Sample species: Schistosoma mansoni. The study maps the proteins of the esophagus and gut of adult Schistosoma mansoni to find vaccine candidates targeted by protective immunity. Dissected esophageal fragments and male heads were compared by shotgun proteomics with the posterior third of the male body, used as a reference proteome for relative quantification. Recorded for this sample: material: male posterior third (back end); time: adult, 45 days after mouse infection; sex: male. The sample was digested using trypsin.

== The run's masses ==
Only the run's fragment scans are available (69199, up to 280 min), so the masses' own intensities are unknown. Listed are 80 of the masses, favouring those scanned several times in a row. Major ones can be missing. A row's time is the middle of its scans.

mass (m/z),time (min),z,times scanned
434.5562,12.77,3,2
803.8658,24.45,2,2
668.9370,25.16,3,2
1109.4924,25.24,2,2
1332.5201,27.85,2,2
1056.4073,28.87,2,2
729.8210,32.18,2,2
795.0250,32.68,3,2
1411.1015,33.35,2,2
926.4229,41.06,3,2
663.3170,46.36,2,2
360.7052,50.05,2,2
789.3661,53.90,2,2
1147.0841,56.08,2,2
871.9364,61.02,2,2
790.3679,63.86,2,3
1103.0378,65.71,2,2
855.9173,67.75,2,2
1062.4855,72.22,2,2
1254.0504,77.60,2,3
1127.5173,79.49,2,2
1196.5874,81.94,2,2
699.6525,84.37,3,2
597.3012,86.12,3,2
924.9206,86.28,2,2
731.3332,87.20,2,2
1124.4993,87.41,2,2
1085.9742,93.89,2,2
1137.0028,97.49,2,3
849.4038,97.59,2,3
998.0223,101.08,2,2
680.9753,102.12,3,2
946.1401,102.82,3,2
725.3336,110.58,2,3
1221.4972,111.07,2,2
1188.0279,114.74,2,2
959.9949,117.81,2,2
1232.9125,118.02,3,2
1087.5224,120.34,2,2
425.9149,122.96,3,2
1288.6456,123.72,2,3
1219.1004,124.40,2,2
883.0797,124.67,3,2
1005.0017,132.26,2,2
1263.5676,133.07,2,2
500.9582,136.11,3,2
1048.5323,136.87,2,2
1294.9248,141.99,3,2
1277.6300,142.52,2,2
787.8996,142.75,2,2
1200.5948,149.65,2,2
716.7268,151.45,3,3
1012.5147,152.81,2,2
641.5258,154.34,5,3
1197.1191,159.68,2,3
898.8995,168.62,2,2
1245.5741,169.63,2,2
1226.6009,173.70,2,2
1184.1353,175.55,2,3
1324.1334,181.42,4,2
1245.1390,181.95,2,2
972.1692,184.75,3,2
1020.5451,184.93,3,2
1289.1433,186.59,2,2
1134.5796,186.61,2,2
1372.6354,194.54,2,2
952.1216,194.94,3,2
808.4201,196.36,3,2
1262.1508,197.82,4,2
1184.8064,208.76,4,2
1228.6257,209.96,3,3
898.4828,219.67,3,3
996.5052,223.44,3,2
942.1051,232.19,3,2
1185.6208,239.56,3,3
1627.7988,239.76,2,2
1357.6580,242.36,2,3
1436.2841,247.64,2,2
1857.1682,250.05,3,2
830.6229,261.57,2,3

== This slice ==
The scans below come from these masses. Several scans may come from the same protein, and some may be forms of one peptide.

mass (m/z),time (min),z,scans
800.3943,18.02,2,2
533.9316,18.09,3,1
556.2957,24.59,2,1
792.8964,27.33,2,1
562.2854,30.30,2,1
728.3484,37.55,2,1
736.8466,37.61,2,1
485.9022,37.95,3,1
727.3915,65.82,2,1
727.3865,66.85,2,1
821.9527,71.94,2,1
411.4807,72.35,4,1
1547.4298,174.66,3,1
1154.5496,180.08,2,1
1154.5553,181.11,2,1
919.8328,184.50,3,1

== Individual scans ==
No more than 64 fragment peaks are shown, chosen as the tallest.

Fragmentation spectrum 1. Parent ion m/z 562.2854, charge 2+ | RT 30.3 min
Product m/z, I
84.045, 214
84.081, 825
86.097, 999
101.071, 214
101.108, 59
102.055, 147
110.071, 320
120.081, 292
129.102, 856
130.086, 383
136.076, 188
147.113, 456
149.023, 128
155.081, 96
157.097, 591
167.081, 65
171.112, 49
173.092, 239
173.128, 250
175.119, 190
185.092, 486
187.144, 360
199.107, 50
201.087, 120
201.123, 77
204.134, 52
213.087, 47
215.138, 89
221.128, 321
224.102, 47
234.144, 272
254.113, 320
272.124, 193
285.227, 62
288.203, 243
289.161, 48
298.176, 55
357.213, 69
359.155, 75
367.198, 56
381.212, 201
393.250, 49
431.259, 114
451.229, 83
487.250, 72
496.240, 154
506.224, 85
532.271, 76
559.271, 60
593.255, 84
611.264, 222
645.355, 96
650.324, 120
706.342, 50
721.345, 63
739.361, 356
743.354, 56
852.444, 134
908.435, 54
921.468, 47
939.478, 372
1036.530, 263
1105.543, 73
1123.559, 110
Top hit: SPSIKDDFSK - 99%
Ion assignments: 84.081: imm. K-NH3, 86.097: imm. L/I, 101.108: imm. K, 120.081: imm. F, 129.102: y1-H2O+, 130.086: y1-NH3+, 147.113: y1+, 157.097: a2+, 167.081: b2-H2O+, 173.128: int. SI-CO, 185.092: b2+, 201.123: int. SI, 234.144: y2+, 254.113: b3-H2O+, 272.124: b3+, 298.176: int. PSI, 357.213: int. IKD, 359.155: int. KDD, 367.198: b4-H2O+, 381.212: y3+, 496.240: y4+, 506.224: int. KDDF, 593.255: y5-H2O+, 611.264: y5+, 721.345: y6-H2O+, 739.361: y6+, 743.354: b7+, 852.444: y7+, 921.468: y8-H2O+, 939.478: y8+, 1036.530: y9+, 1123.559: prec+

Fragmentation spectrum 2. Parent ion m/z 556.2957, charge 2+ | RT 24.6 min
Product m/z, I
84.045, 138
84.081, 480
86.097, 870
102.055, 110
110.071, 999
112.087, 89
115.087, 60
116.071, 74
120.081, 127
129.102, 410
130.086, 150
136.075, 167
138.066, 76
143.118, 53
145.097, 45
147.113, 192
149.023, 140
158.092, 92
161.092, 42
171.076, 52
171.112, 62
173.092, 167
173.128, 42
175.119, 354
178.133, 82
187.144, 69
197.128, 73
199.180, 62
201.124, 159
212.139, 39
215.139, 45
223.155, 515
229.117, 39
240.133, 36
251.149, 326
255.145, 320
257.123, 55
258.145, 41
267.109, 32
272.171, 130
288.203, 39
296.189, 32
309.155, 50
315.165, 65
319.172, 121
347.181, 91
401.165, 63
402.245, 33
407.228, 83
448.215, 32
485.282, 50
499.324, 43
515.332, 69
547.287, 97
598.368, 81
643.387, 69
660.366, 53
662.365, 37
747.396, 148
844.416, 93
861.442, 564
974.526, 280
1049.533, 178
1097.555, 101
Top hit: HLNSLVESGR - 99%
Ion assignments: 84.045: imm. E-H2O, 86.097: imm. L/I, 102.055: imm. E, 110.071: imm. H, 112.087: imm. R-NH3, 158.092: y1-NH3+, 173.128: int. SL-CO, 175.119: y1+, 201.124: int. SL, 223.155: a2+, 229.117: int. VE, 251.149: b2+, 315.165: int. LNS, 319.172: y3+, 347.181: b3-H2O+, 448.215: y4+, 547.287: y5+, 660.366: y6+, 747.396: y7+, 844.416: y8-NH3+, 861.442: y8+, 974.526: y9+

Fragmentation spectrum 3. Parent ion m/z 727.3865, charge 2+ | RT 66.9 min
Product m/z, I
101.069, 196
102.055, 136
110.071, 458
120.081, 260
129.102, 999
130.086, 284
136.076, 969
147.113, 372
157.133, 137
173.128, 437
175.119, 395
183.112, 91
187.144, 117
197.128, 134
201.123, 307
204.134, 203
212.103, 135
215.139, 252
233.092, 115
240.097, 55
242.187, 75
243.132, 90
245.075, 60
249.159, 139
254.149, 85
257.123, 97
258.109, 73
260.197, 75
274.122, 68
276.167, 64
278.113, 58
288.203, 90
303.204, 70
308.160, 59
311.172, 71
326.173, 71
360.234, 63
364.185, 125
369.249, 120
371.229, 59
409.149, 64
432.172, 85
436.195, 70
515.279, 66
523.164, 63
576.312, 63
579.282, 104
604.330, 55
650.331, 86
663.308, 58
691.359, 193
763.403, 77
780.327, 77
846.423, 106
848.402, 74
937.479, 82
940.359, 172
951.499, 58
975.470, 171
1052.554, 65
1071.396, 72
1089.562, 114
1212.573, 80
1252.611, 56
Top hit: KLC[+57.0215]TFISSEQIK - 99%
Ion assignments: 101.069: imm. Q, 102.055: imm. E, 120.081: imm. F, 129.102: y1-H2O+, 130.086: y1-NH3+, 147.113: y1+, 242.187: b2+, 260.197: y2+, 371.229: y3-NH3+, 604.330: y5+, 650.331: b5+, 691.359: y6+, 763.403: b6+, 937.479: b8+, 951.499: y8+, 1052.554: y9+, 1212.573: y10+
Likely co-fragmented peptide: AISLMC[+57.0215]GTADC[+57.0215]TR, 2+, precursor 728.32. Ions: 175.119: y1+, 276.167: y2+, 436.195: y3+, 780.327: y7+, 940.359: y8+, 1071.396: y9+

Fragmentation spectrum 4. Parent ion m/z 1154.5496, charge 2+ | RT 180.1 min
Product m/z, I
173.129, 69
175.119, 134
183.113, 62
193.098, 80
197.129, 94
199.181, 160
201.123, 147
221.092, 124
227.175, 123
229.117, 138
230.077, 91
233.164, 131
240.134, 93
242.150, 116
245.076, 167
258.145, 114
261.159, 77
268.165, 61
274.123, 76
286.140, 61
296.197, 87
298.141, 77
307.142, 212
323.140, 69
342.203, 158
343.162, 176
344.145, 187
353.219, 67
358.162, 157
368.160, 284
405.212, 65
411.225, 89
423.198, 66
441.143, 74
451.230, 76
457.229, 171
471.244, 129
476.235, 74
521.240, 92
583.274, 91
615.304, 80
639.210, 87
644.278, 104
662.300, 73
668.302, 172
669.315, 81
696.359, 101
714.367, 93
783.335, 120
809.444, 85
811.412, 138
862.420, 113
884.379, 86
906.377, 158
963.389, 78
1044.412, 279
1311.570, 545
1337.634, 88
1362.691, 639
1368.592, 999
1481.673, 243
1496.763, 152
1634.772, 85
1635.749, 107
Top hit: ILDEVGSLIGPGIC[+57.0215]TDFDVC[+57.0215]K - 90%
Ion assignments: 199.181: a2+, 227.175: b2+, 240.134: int. GSL-H2O, 258.145: int. GSL, 268.165: int. IGP, 286.140: int. EVG, 307.142: y2+, 342.203: b3+, 344.145: int. DEV, 358.162: int. LDE, 457.229: int. LDEV, 471.244: b4+, 521.240: y4+, 668.302: y5+, 696.359: b7-H2O+, 714.367: b7+, 783.335: y6+, 809.444: b8-H2O+, 884.379: y7+, 1044.412: y8+, 1311.570: y11+, 1368.592: y12+, 1481.673: y13+

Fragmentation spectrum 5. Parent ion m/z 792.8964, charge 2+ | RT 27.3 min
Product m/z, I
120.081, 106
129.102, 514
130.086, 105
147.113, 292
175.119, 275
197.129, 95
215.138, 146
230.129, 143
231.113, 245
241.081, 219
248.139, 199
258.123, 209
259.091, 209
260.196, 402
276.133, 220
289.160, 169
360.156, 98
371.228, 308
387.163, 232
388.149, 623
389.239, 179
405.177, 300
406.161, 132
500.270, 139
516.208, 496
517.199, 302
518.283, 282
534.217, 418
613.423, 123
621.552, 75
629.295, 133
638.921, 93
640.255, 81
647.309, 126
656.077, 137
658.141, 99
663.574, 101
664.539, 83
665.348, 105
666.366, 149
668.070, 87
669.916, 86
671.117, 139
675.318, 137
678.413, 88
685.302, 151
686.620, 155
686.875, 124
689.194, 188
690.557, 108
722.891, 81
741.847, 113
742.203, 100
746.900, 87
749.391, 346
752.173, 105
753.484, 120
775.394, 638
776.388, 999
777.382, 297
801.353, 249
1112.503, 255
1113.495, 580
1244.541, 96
Top hit: KVLMPVDGSEHSER selected as M+1 - 45%
Ion assignments: 175.119: y1+, 801.353: y7+, 1112.503: y10+

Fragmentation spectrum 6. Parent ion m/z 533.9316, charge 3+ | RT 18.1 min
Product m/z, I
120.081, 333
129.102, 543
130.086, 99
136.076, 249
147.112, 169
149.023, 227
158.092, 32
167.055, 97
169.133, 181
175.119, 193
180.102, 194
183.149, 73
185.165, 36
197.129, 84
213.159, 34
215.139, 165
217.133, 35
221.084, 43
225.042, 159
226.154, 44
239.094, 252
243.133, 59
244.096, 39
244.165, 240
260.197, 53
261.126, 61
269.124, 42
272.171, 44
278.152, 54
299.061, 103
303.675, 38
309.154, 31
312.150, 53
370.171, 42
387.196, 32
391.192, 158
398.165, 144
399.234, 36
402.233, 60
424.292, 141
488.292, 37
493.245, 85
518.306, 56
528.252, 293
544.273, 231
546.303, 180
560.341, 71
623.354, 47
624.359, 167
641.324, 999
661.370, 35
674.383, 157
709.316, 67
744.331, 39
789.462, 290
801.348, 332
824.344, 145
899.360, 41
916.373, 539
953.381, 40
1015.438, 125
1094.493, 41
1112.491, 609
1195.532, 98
Top hit: KVLM[+15.9949]PVDGSEHSER - 99%
Ion assignments: 158.092: y1-NH3+, 175.119: y1+, 391.192: y3+, 424.292: b4-CH4SO+, 488.292: b4+, 528.252: y4+, 744.331: y6+, 801.348: y7+, 916.373: y8+, 1015.438: y9+, 1094.493: y10-H2O+, 1112.491: y10+, 1195.532: y11-CH4SO+
Likely co-fragmented peptide: LEDSESGAMK, 2+, precursor 533.74. Ions: 147.112: y1+, 243.133: b2+, 278.152: y2+, 493.245: y5+, 709.316: y7+, 824.344: y8+, 953.381: y9+

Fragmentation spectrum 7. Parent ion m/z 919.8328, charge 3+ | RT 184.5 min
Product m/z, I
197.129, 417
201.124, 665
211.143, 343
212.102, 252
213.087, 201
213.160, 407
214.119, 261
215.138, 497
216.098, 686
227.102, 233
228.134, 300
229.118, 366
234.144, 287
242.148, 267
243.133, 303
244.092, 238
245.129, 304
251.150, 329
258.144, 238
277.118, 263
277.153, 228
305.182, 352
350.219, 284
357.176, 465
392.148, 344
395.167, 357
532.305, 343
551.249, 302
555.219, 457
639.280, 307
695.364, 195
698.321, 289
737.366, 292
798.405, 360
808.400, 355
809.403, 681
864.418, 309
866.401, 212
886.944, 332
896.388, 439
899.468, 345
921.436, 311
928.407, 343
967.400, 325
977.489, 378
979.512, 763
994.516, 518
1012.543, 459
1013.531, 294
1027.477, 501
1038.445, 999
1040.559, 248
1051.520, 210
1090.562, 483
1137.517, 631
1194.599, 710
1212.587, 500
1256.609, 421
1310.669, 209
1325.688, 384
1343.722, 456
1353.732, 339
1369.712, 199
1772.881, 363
Top hit: ITDGLYLVHIVEPLSQGLNYNLASK - 90%
Ion assignments: 197.129: b2-H2O+, 201.124: y4-NH3++, 215.138: b2+, 234.144: y2+, 258.144: y5-NH3++, 305.182: y3+, 350.219: int. LVH, 532.305: y5+, 695.364: y6+, 808.400: y15-NH3++, 809.403: y7+, 979.512: y9+, 994.516: b9-H2O+, 1012.543: b9+, 1090.562: y10-NH3+, 1194.599: y11+, 1353.732: b12+

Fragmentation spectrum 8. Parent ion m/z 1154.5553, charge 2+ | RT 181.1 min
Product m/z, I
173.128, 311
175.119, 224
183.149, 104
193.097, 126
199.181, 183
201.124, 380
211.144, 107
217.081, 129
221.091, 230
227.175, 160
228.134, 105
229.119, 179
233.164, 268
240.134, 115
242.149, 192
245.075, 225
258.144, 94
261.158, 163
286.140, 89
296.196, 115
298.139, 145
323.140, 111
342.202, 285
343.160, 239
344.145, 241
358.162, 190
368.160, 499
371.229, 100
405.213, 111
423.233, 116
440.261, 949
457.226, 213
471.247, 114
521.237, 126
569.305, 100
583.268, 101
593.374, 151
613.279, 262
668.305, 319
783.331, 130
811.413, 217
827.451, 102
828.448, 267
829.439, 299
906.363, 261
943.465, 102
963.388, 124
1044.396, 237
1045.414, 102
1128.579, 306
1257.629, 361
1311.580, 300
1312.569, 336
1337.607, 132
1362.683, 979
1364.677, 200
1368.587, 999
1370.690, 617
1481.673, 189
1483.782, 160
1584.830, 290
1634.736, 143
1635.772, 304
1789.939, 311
Same precursor as scan 4. Recurring here: scan 4's b4+, y4+, y5+, y6+, y8+, y11+, y12+ and y13+.
Top hit: ILDEVGSLIGPGIC[+57.0215]TDFDVC[+57.0215]K - 90%
Ion assignments: 199.181: a2+, 227.175: b2+, 240.134: int. GSL-H2O, 258.144: int. GSL, 286.140: int. EVG, 342.202: b3+, 344.145: int. DEV, 358.162: int. LDE, 371.229: int. GSLI, 457.226: int. LDEV, 471.247: b4+, 521.237: y4+, 668.305: y5+, 783.331: y6+, 827.451: b8+, 1044.396: y8+, 1311.580: y11+, 1368.587: y12+, 1481.673: y13+

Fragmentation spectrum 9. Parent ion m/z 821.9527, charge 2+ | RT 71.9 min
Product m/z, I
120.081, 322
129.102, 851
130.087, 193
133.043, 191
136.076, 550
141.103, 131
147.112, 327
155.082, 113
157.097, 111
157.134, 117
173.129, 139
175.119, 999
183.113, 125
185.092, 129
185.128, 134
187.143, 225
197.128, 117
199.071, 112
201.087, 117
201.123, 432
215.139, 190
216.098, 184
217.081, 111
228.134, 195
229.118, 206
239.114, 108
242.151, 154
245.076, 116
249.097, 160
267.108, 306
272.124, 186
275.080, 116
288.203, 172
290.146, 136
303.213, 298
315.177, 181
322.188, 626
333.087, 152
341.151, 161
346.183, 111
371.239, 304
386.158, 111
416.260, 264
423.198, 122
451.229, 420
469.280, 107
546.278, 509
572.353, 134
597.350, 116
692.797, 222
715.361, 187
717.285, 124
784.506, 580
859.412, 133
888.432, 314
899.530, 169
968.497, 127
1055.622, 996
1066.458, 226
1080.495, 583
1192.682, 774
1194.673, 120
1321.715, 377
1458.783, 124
Top hit: IAHEHGVDLVIIGNR - 99%
Ion assignments: 157.134: a2+, 175.119: y1+, 185.128: b2+, 272.124: int. GVD, 322.188: b3+, 346.183: y3+, 423.198: int. EHGV, 451.229: b4+, 572.353: y5+, 784.506: y7+, 859.412: b8+, 899.530: y8+, 1055.622: y10+, 1192.682: y11+, 1321.715: y12+, 1458.783: y13+

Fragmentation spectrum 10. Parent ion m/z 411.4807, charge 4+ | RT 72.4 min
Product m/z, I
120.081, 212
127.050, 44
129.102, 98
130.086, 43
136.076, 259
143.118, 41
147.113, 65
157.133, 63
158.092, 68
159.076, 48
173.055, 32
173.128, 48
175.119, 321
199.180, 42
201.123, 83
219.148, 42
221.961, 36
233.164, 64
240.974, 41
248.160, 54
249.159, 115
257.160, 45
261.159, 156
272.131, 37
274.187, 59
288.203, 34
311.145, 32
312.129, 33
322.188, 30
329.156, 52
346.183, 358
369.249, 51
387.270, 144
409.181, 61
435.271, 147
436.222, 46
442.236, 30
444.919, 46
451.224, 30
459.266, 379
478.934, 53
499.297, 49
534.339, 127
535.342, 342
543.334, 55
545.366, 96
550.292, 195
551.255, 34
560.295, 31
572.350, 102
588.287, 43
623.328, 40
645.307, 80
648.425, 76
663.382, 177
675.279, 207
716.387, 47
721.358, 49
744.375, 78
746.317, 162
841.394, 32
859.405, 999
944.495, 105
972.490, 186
The same neutral mass as scan 9, at another charge and at about the same time. Shared peaks include scan 9's b3+, b4+, b8+, y1+, y3+ and y5+.
Top hit: IAHEHGVDLVIIGNR - 99%
Ion assignments: 157.133: a2+, 158.092: y1-NH3+, 175.119: y1+, 272.131: y2-NH3+, 322.188: b3+, 329.156: y3-NH3+, 346.183: y3+, 409.181: int. HGVD, 442.236: y4-NH3+, 451.224: b4+, 459.266: y4+, 560.295: a5+, 572.350: y5+, 588.287: b5+, 645.307: b6+, 716.387: a7+, 744.375: b7+, 841.394: b8-H2O+, 859.405: b8+, 944.495: a9+, 972.490: b9+

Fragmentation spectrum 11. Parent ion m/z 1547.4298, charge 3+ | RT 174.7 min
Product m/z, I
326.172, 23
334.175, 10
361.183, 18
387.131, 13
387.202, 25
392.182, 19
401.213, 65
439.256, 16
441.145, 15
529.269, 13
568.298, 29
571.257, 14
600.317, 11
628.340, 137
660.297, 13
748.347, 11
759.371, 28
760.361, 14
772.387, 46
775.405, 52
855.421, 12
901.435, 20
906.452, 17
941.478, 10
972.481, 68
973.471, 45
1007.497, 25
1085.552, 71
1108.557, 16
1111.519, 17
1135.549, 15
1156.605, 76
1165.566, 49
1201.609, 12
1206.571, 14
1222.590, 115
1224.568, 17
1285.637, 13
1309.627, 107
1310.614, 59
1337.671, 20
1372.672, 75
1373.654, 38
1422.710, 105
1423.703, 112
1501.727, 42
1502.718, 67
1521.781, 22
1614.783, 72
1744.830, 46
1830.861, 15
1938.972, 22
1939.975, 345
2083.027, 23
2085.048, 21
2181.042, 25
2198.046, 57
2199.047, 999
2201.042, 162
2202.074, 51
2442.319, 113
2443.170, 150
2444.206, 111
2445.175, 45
Top hit: no reliable match

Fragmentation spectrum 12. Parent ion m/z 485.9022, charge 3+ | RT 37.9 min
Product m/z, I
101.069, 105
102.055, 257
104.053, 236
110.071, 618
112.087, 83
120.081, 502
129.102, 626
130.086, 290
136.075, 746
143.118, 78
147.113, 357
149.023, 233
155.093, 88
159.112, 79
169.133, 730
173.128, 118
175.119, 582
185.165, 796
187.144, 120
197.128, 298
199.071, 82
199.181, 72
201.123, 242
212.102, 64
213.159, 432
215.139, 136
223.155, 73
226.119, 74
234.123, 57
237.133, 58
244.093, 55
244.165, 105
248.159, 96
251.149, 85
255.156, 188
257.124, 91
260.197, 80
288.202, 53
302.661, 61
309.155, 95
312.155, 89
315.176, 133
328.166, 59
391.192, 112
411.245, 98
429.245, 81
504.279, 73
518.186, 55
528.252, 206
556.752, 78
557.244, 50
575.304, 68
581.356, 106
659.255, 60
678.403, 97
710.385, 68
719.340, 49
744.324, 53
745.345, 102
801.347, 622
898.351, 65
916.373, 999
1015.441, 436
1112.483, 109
Relative to scan 6, this peptide measures about 144.09 Da lighter. The peaks in common include that scan's y1+, y3+, y4+, y6+, y7+, y8+ and y9+.
Top hit: VLMPVDGSEHSER - 99%
Ion assignments: 102.055: imm. E, 104.053: imm. M, 110.071: imm. H, 112.087: imm. R-NH3, 169.133: int. PV-CO, 175.119: y1+, 185.165: a2+, 197.128: int. PV, 213.159: b2+, 312.155: int. PVD, 328.166: int. MPV, 391.192: y3+, 528.252: y4+, 556.752: y10++, 744.324: y6+, 801.347: y7+, 916.373: y8+, 1015.441: y9+

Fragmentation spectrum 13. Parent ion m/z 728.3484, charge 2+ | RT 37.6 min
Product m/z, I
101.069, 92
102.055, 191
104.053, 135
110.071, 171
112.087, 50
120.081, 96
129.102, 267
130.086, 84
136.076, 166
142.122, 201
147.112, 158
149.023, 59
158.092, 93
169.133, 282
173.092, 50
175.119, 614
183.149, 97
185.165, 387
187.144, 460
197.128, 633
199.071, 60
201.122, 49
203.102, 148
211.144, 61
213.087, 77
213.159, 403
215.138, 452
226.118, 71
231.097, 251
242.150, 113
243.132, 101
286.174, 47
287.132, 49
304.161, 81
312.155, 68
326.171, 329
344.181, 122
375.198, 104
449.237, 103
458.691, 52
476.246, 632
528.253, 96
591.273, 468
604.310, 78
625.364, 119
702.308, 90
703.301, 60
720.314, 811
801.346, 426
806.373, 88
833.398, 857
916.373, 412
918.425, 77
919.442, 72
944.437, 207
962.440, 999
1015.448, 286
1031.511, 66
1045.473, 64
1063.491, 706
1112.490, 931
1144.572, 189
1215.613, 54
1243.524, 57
Same neutral mass as scan 12, in a different charge state and at about the same time. The peaks in common include scan 12's b2+, y1+, y4+, y7+, y8+ and y9+.
Top hit: VLMPVDGSEHSER - 99%
Ion assignments: 102.055: imm. E, 104.053: imm. M, 110.071: imm. H, 112.087: imm. R-NH3, 158.092: y1-NH3+, 175.119: y1+, 185.165: a2+, 213.159: b2+, 287.132: y2-NH3+, 304.161: y2+, 312.155: int. PVD, 458.691: y8++, 528.253: y4+, 801.346: y7+, 916.373: y8+, 1015.448: y9+, 1112.490: y10+, 1243.524: y11+

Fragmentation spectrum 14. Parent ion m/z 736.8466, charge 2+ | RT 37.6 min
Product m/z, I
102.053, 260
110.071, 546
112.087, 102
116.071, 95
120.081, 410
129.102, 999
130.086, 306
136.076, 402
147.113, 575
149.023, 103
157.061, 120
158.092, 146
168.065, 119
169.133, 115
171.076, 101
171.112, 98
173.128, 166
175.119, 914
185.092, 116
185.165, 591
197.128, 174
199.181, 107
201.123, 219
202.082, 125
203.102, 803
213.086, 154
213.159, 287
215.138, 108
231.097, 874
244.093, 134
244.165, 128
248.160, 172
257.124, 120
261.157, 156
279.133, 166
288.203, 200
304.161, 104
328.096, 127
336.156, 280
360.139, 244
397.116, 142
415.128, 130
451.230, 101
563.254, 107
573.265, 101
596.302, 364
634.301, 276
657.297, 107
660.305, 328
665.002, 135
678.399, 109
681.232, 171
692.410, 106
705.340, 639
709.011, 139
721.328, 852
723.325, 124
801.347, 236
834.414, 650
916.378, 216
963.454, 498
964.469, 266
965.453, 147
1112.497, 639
Top hit: VLM[+15.9949]PVDGSEHSER selected as M+1 - 99%
Ion assignments: 110.071: imm. H, 112.087: imm. R-NH3, 158.092: y1-NH3+, 175.119: y1+, 185.165: a2+, 213.159: b2+, 304.161: y2+, 657.297: y5+, 801.347: y7+, 916.378: y8+, 1112.497: y10+

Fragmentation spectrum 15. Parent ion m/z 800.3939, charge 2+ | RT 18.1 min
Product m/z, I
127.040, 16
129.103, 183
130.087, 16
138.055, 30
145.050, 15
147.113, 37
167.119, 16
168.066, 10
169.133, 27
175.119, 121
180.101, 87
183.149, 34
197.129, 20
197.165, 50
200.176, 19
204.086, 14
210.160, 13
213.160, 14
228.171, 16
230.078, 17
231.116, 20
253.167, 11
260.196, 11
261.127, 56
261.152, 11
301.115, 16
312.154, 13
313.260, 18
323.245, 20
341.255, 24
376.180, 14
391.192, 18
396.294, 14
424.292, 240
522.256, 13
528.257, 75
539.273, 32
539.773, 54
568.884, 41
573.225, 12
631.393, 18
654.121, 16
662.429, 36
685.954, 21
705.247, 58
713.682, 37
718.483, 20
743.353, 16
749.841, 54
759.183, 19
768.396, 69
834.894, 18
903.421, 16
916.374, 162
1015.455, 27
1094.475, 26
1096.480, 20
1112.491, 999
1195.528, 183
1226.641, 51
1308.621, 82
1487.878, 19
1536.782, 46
Same neutral mass as scan 6, in a different charge state and at about the same time. The peaks in common include scan 6's y1+, y3+, y4+, y8+, y9+ and y10+.
Top hit: KVLM[+15.9949]PVDGSEHSER - 99%
Ion assignments: 169.133: int. PV-CO, 175.119: y1+, 197.129: int. PV, 200.176: a2+, 210.160: b2-H2O+, 213.160: int. VL, 228.171: b2+, 261.127: int. LM[+15.9949], 312.154: int. PVD, 313.260: a3+, 323.245: b3-H2O+, 341.255: b3+, 391.192: y3+, 424.292: b4-CH4SO+, 528.257: y4+, 768.396: prec-CH4SO++, 916.374: y8+, 1015.455: y9+, 1094.475: y10-H2O+, 1112.491: y10+, 1195.528: y11-CH4SO+, 1308.621: y12-CH4SO+

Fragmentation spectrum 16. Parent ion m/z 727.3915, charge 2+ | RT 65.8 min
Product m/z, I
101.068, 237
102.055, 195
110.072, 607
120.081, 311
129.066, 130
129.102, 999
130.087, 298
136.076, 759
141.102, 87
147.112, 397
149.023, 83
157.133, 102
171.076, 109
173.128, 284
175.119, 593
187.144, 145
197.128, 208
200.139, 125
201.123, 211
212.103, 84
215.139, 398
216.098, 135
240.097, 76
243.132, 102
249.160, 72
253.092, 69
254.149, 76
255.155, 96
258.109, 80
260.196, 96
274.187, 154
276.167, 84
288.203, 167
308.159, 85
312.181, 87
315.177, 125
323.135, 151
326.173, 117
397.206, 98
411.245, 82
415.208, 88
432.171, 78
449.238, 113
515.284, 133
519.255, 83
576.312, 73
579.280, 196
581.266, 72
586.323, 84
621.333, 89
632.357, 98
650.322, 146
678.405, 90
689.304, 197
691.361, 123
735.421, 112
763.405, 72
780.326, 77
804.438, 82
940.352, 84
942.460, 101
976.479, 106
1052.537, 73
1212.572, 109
Same precursor as scan 3. The peaks in common include that scan's b5+, b6+, y1+, y2+, y6+, y9+ and y10+.
Top hit: KLC[+57.0215]TFISSEQIK - 90%
Ion assignments: 101.068: imm. Q, 102.055: imm. E, 120.081: imm. F, 129.102: y1-H2O+, 130.087: y1-NH3+, 147.112: y1+, 260.196: y2+, 586.323: y5-H2O+, 650.322: b5+, 691.361: y6+, 763.405: b6+, 804.438: y7+, 1052.537: y9+, 1212.572: y10+

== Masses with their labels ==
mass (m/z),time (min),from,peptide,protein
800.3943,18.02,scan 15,KVLM[+15.9949]PVDGSEHSER,"Universal stress protein G, putative (G4LZI3)"
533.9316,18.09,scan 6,KVLM[+15.9949]PVDGSEHSER,"Universal stress protein G, putative (G4LZI3)"
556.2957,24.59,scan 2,HLNSLVESGR,"Universal stress protein G, putative (G4LZI3)"
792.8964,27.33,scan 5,KVLMPVDGSEHSER selected as M+1 (only a guess),"Universal stress protein G, putative (G4LZI3), if the peptide is right"
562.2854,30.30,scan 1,SPSIKDDFSK,"Universal stress protein G, putative (G4LZI3)"
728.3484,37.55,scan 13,VLMPVDGSEHSER,"Universal stress protein G, putative (G4LZI3)"
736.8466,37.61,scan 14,VLM[+15.9949]PVDGSEHSER selected as M+1,"Universal stress protein G, putative (G4LZI3)"
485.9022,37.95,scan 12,VLMPVDGSEHSER,"Universal stress protein G, putative (G4LZI3)"
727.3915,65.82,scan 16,KLC[+57.0215]TFISSEQIK,Saposin containing protein (G4VBU4)
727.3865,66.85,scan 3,KLC[+57.0215]TFISSEQIK,Saposin containing protein (G4VBU4)
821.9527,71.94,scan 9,IAHEHGVDLVIIGNR,"Universal stress protein G, putative (G4LZI3)"
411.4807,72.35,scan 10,IAHEHGVDLVIIGNR,"Universal stress protein G, putative (G4LZI3)"
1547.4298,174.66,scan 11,unassigned,-
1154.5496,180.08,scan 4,ILDEVGSLIGPGIC[+57.0215]TDFDVC[+57.0215]K,Saposin containing protein (G4VBU4)
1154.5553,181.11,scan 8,ILDEVGSLIGPGIC[+57.0215]TDFDVC[+57.0215]K,Saposin containing protein (G4VBU4)
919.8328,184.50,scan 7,ITDGLYLVHIVEPLSQGLNYNLASK,"Universal stress protein G, putative (G4LZI3)"

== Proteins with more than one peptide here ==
- Scans 1, 2, 6, 7, 9, 10, 12, 13, 14 and 15: 6 peptides of Universal stress protein G, putative (G4LZI3). These scans cover residues 30-43, 55-99 and 133-147 of its 184 residues. Scan 5 may belong here too.
- Scans 3, 4, 8 and 16: 2 peptides of Saposin containing protein (G4VBU4). These scans cover residues 68-79 and 93-113 of its 128 residues.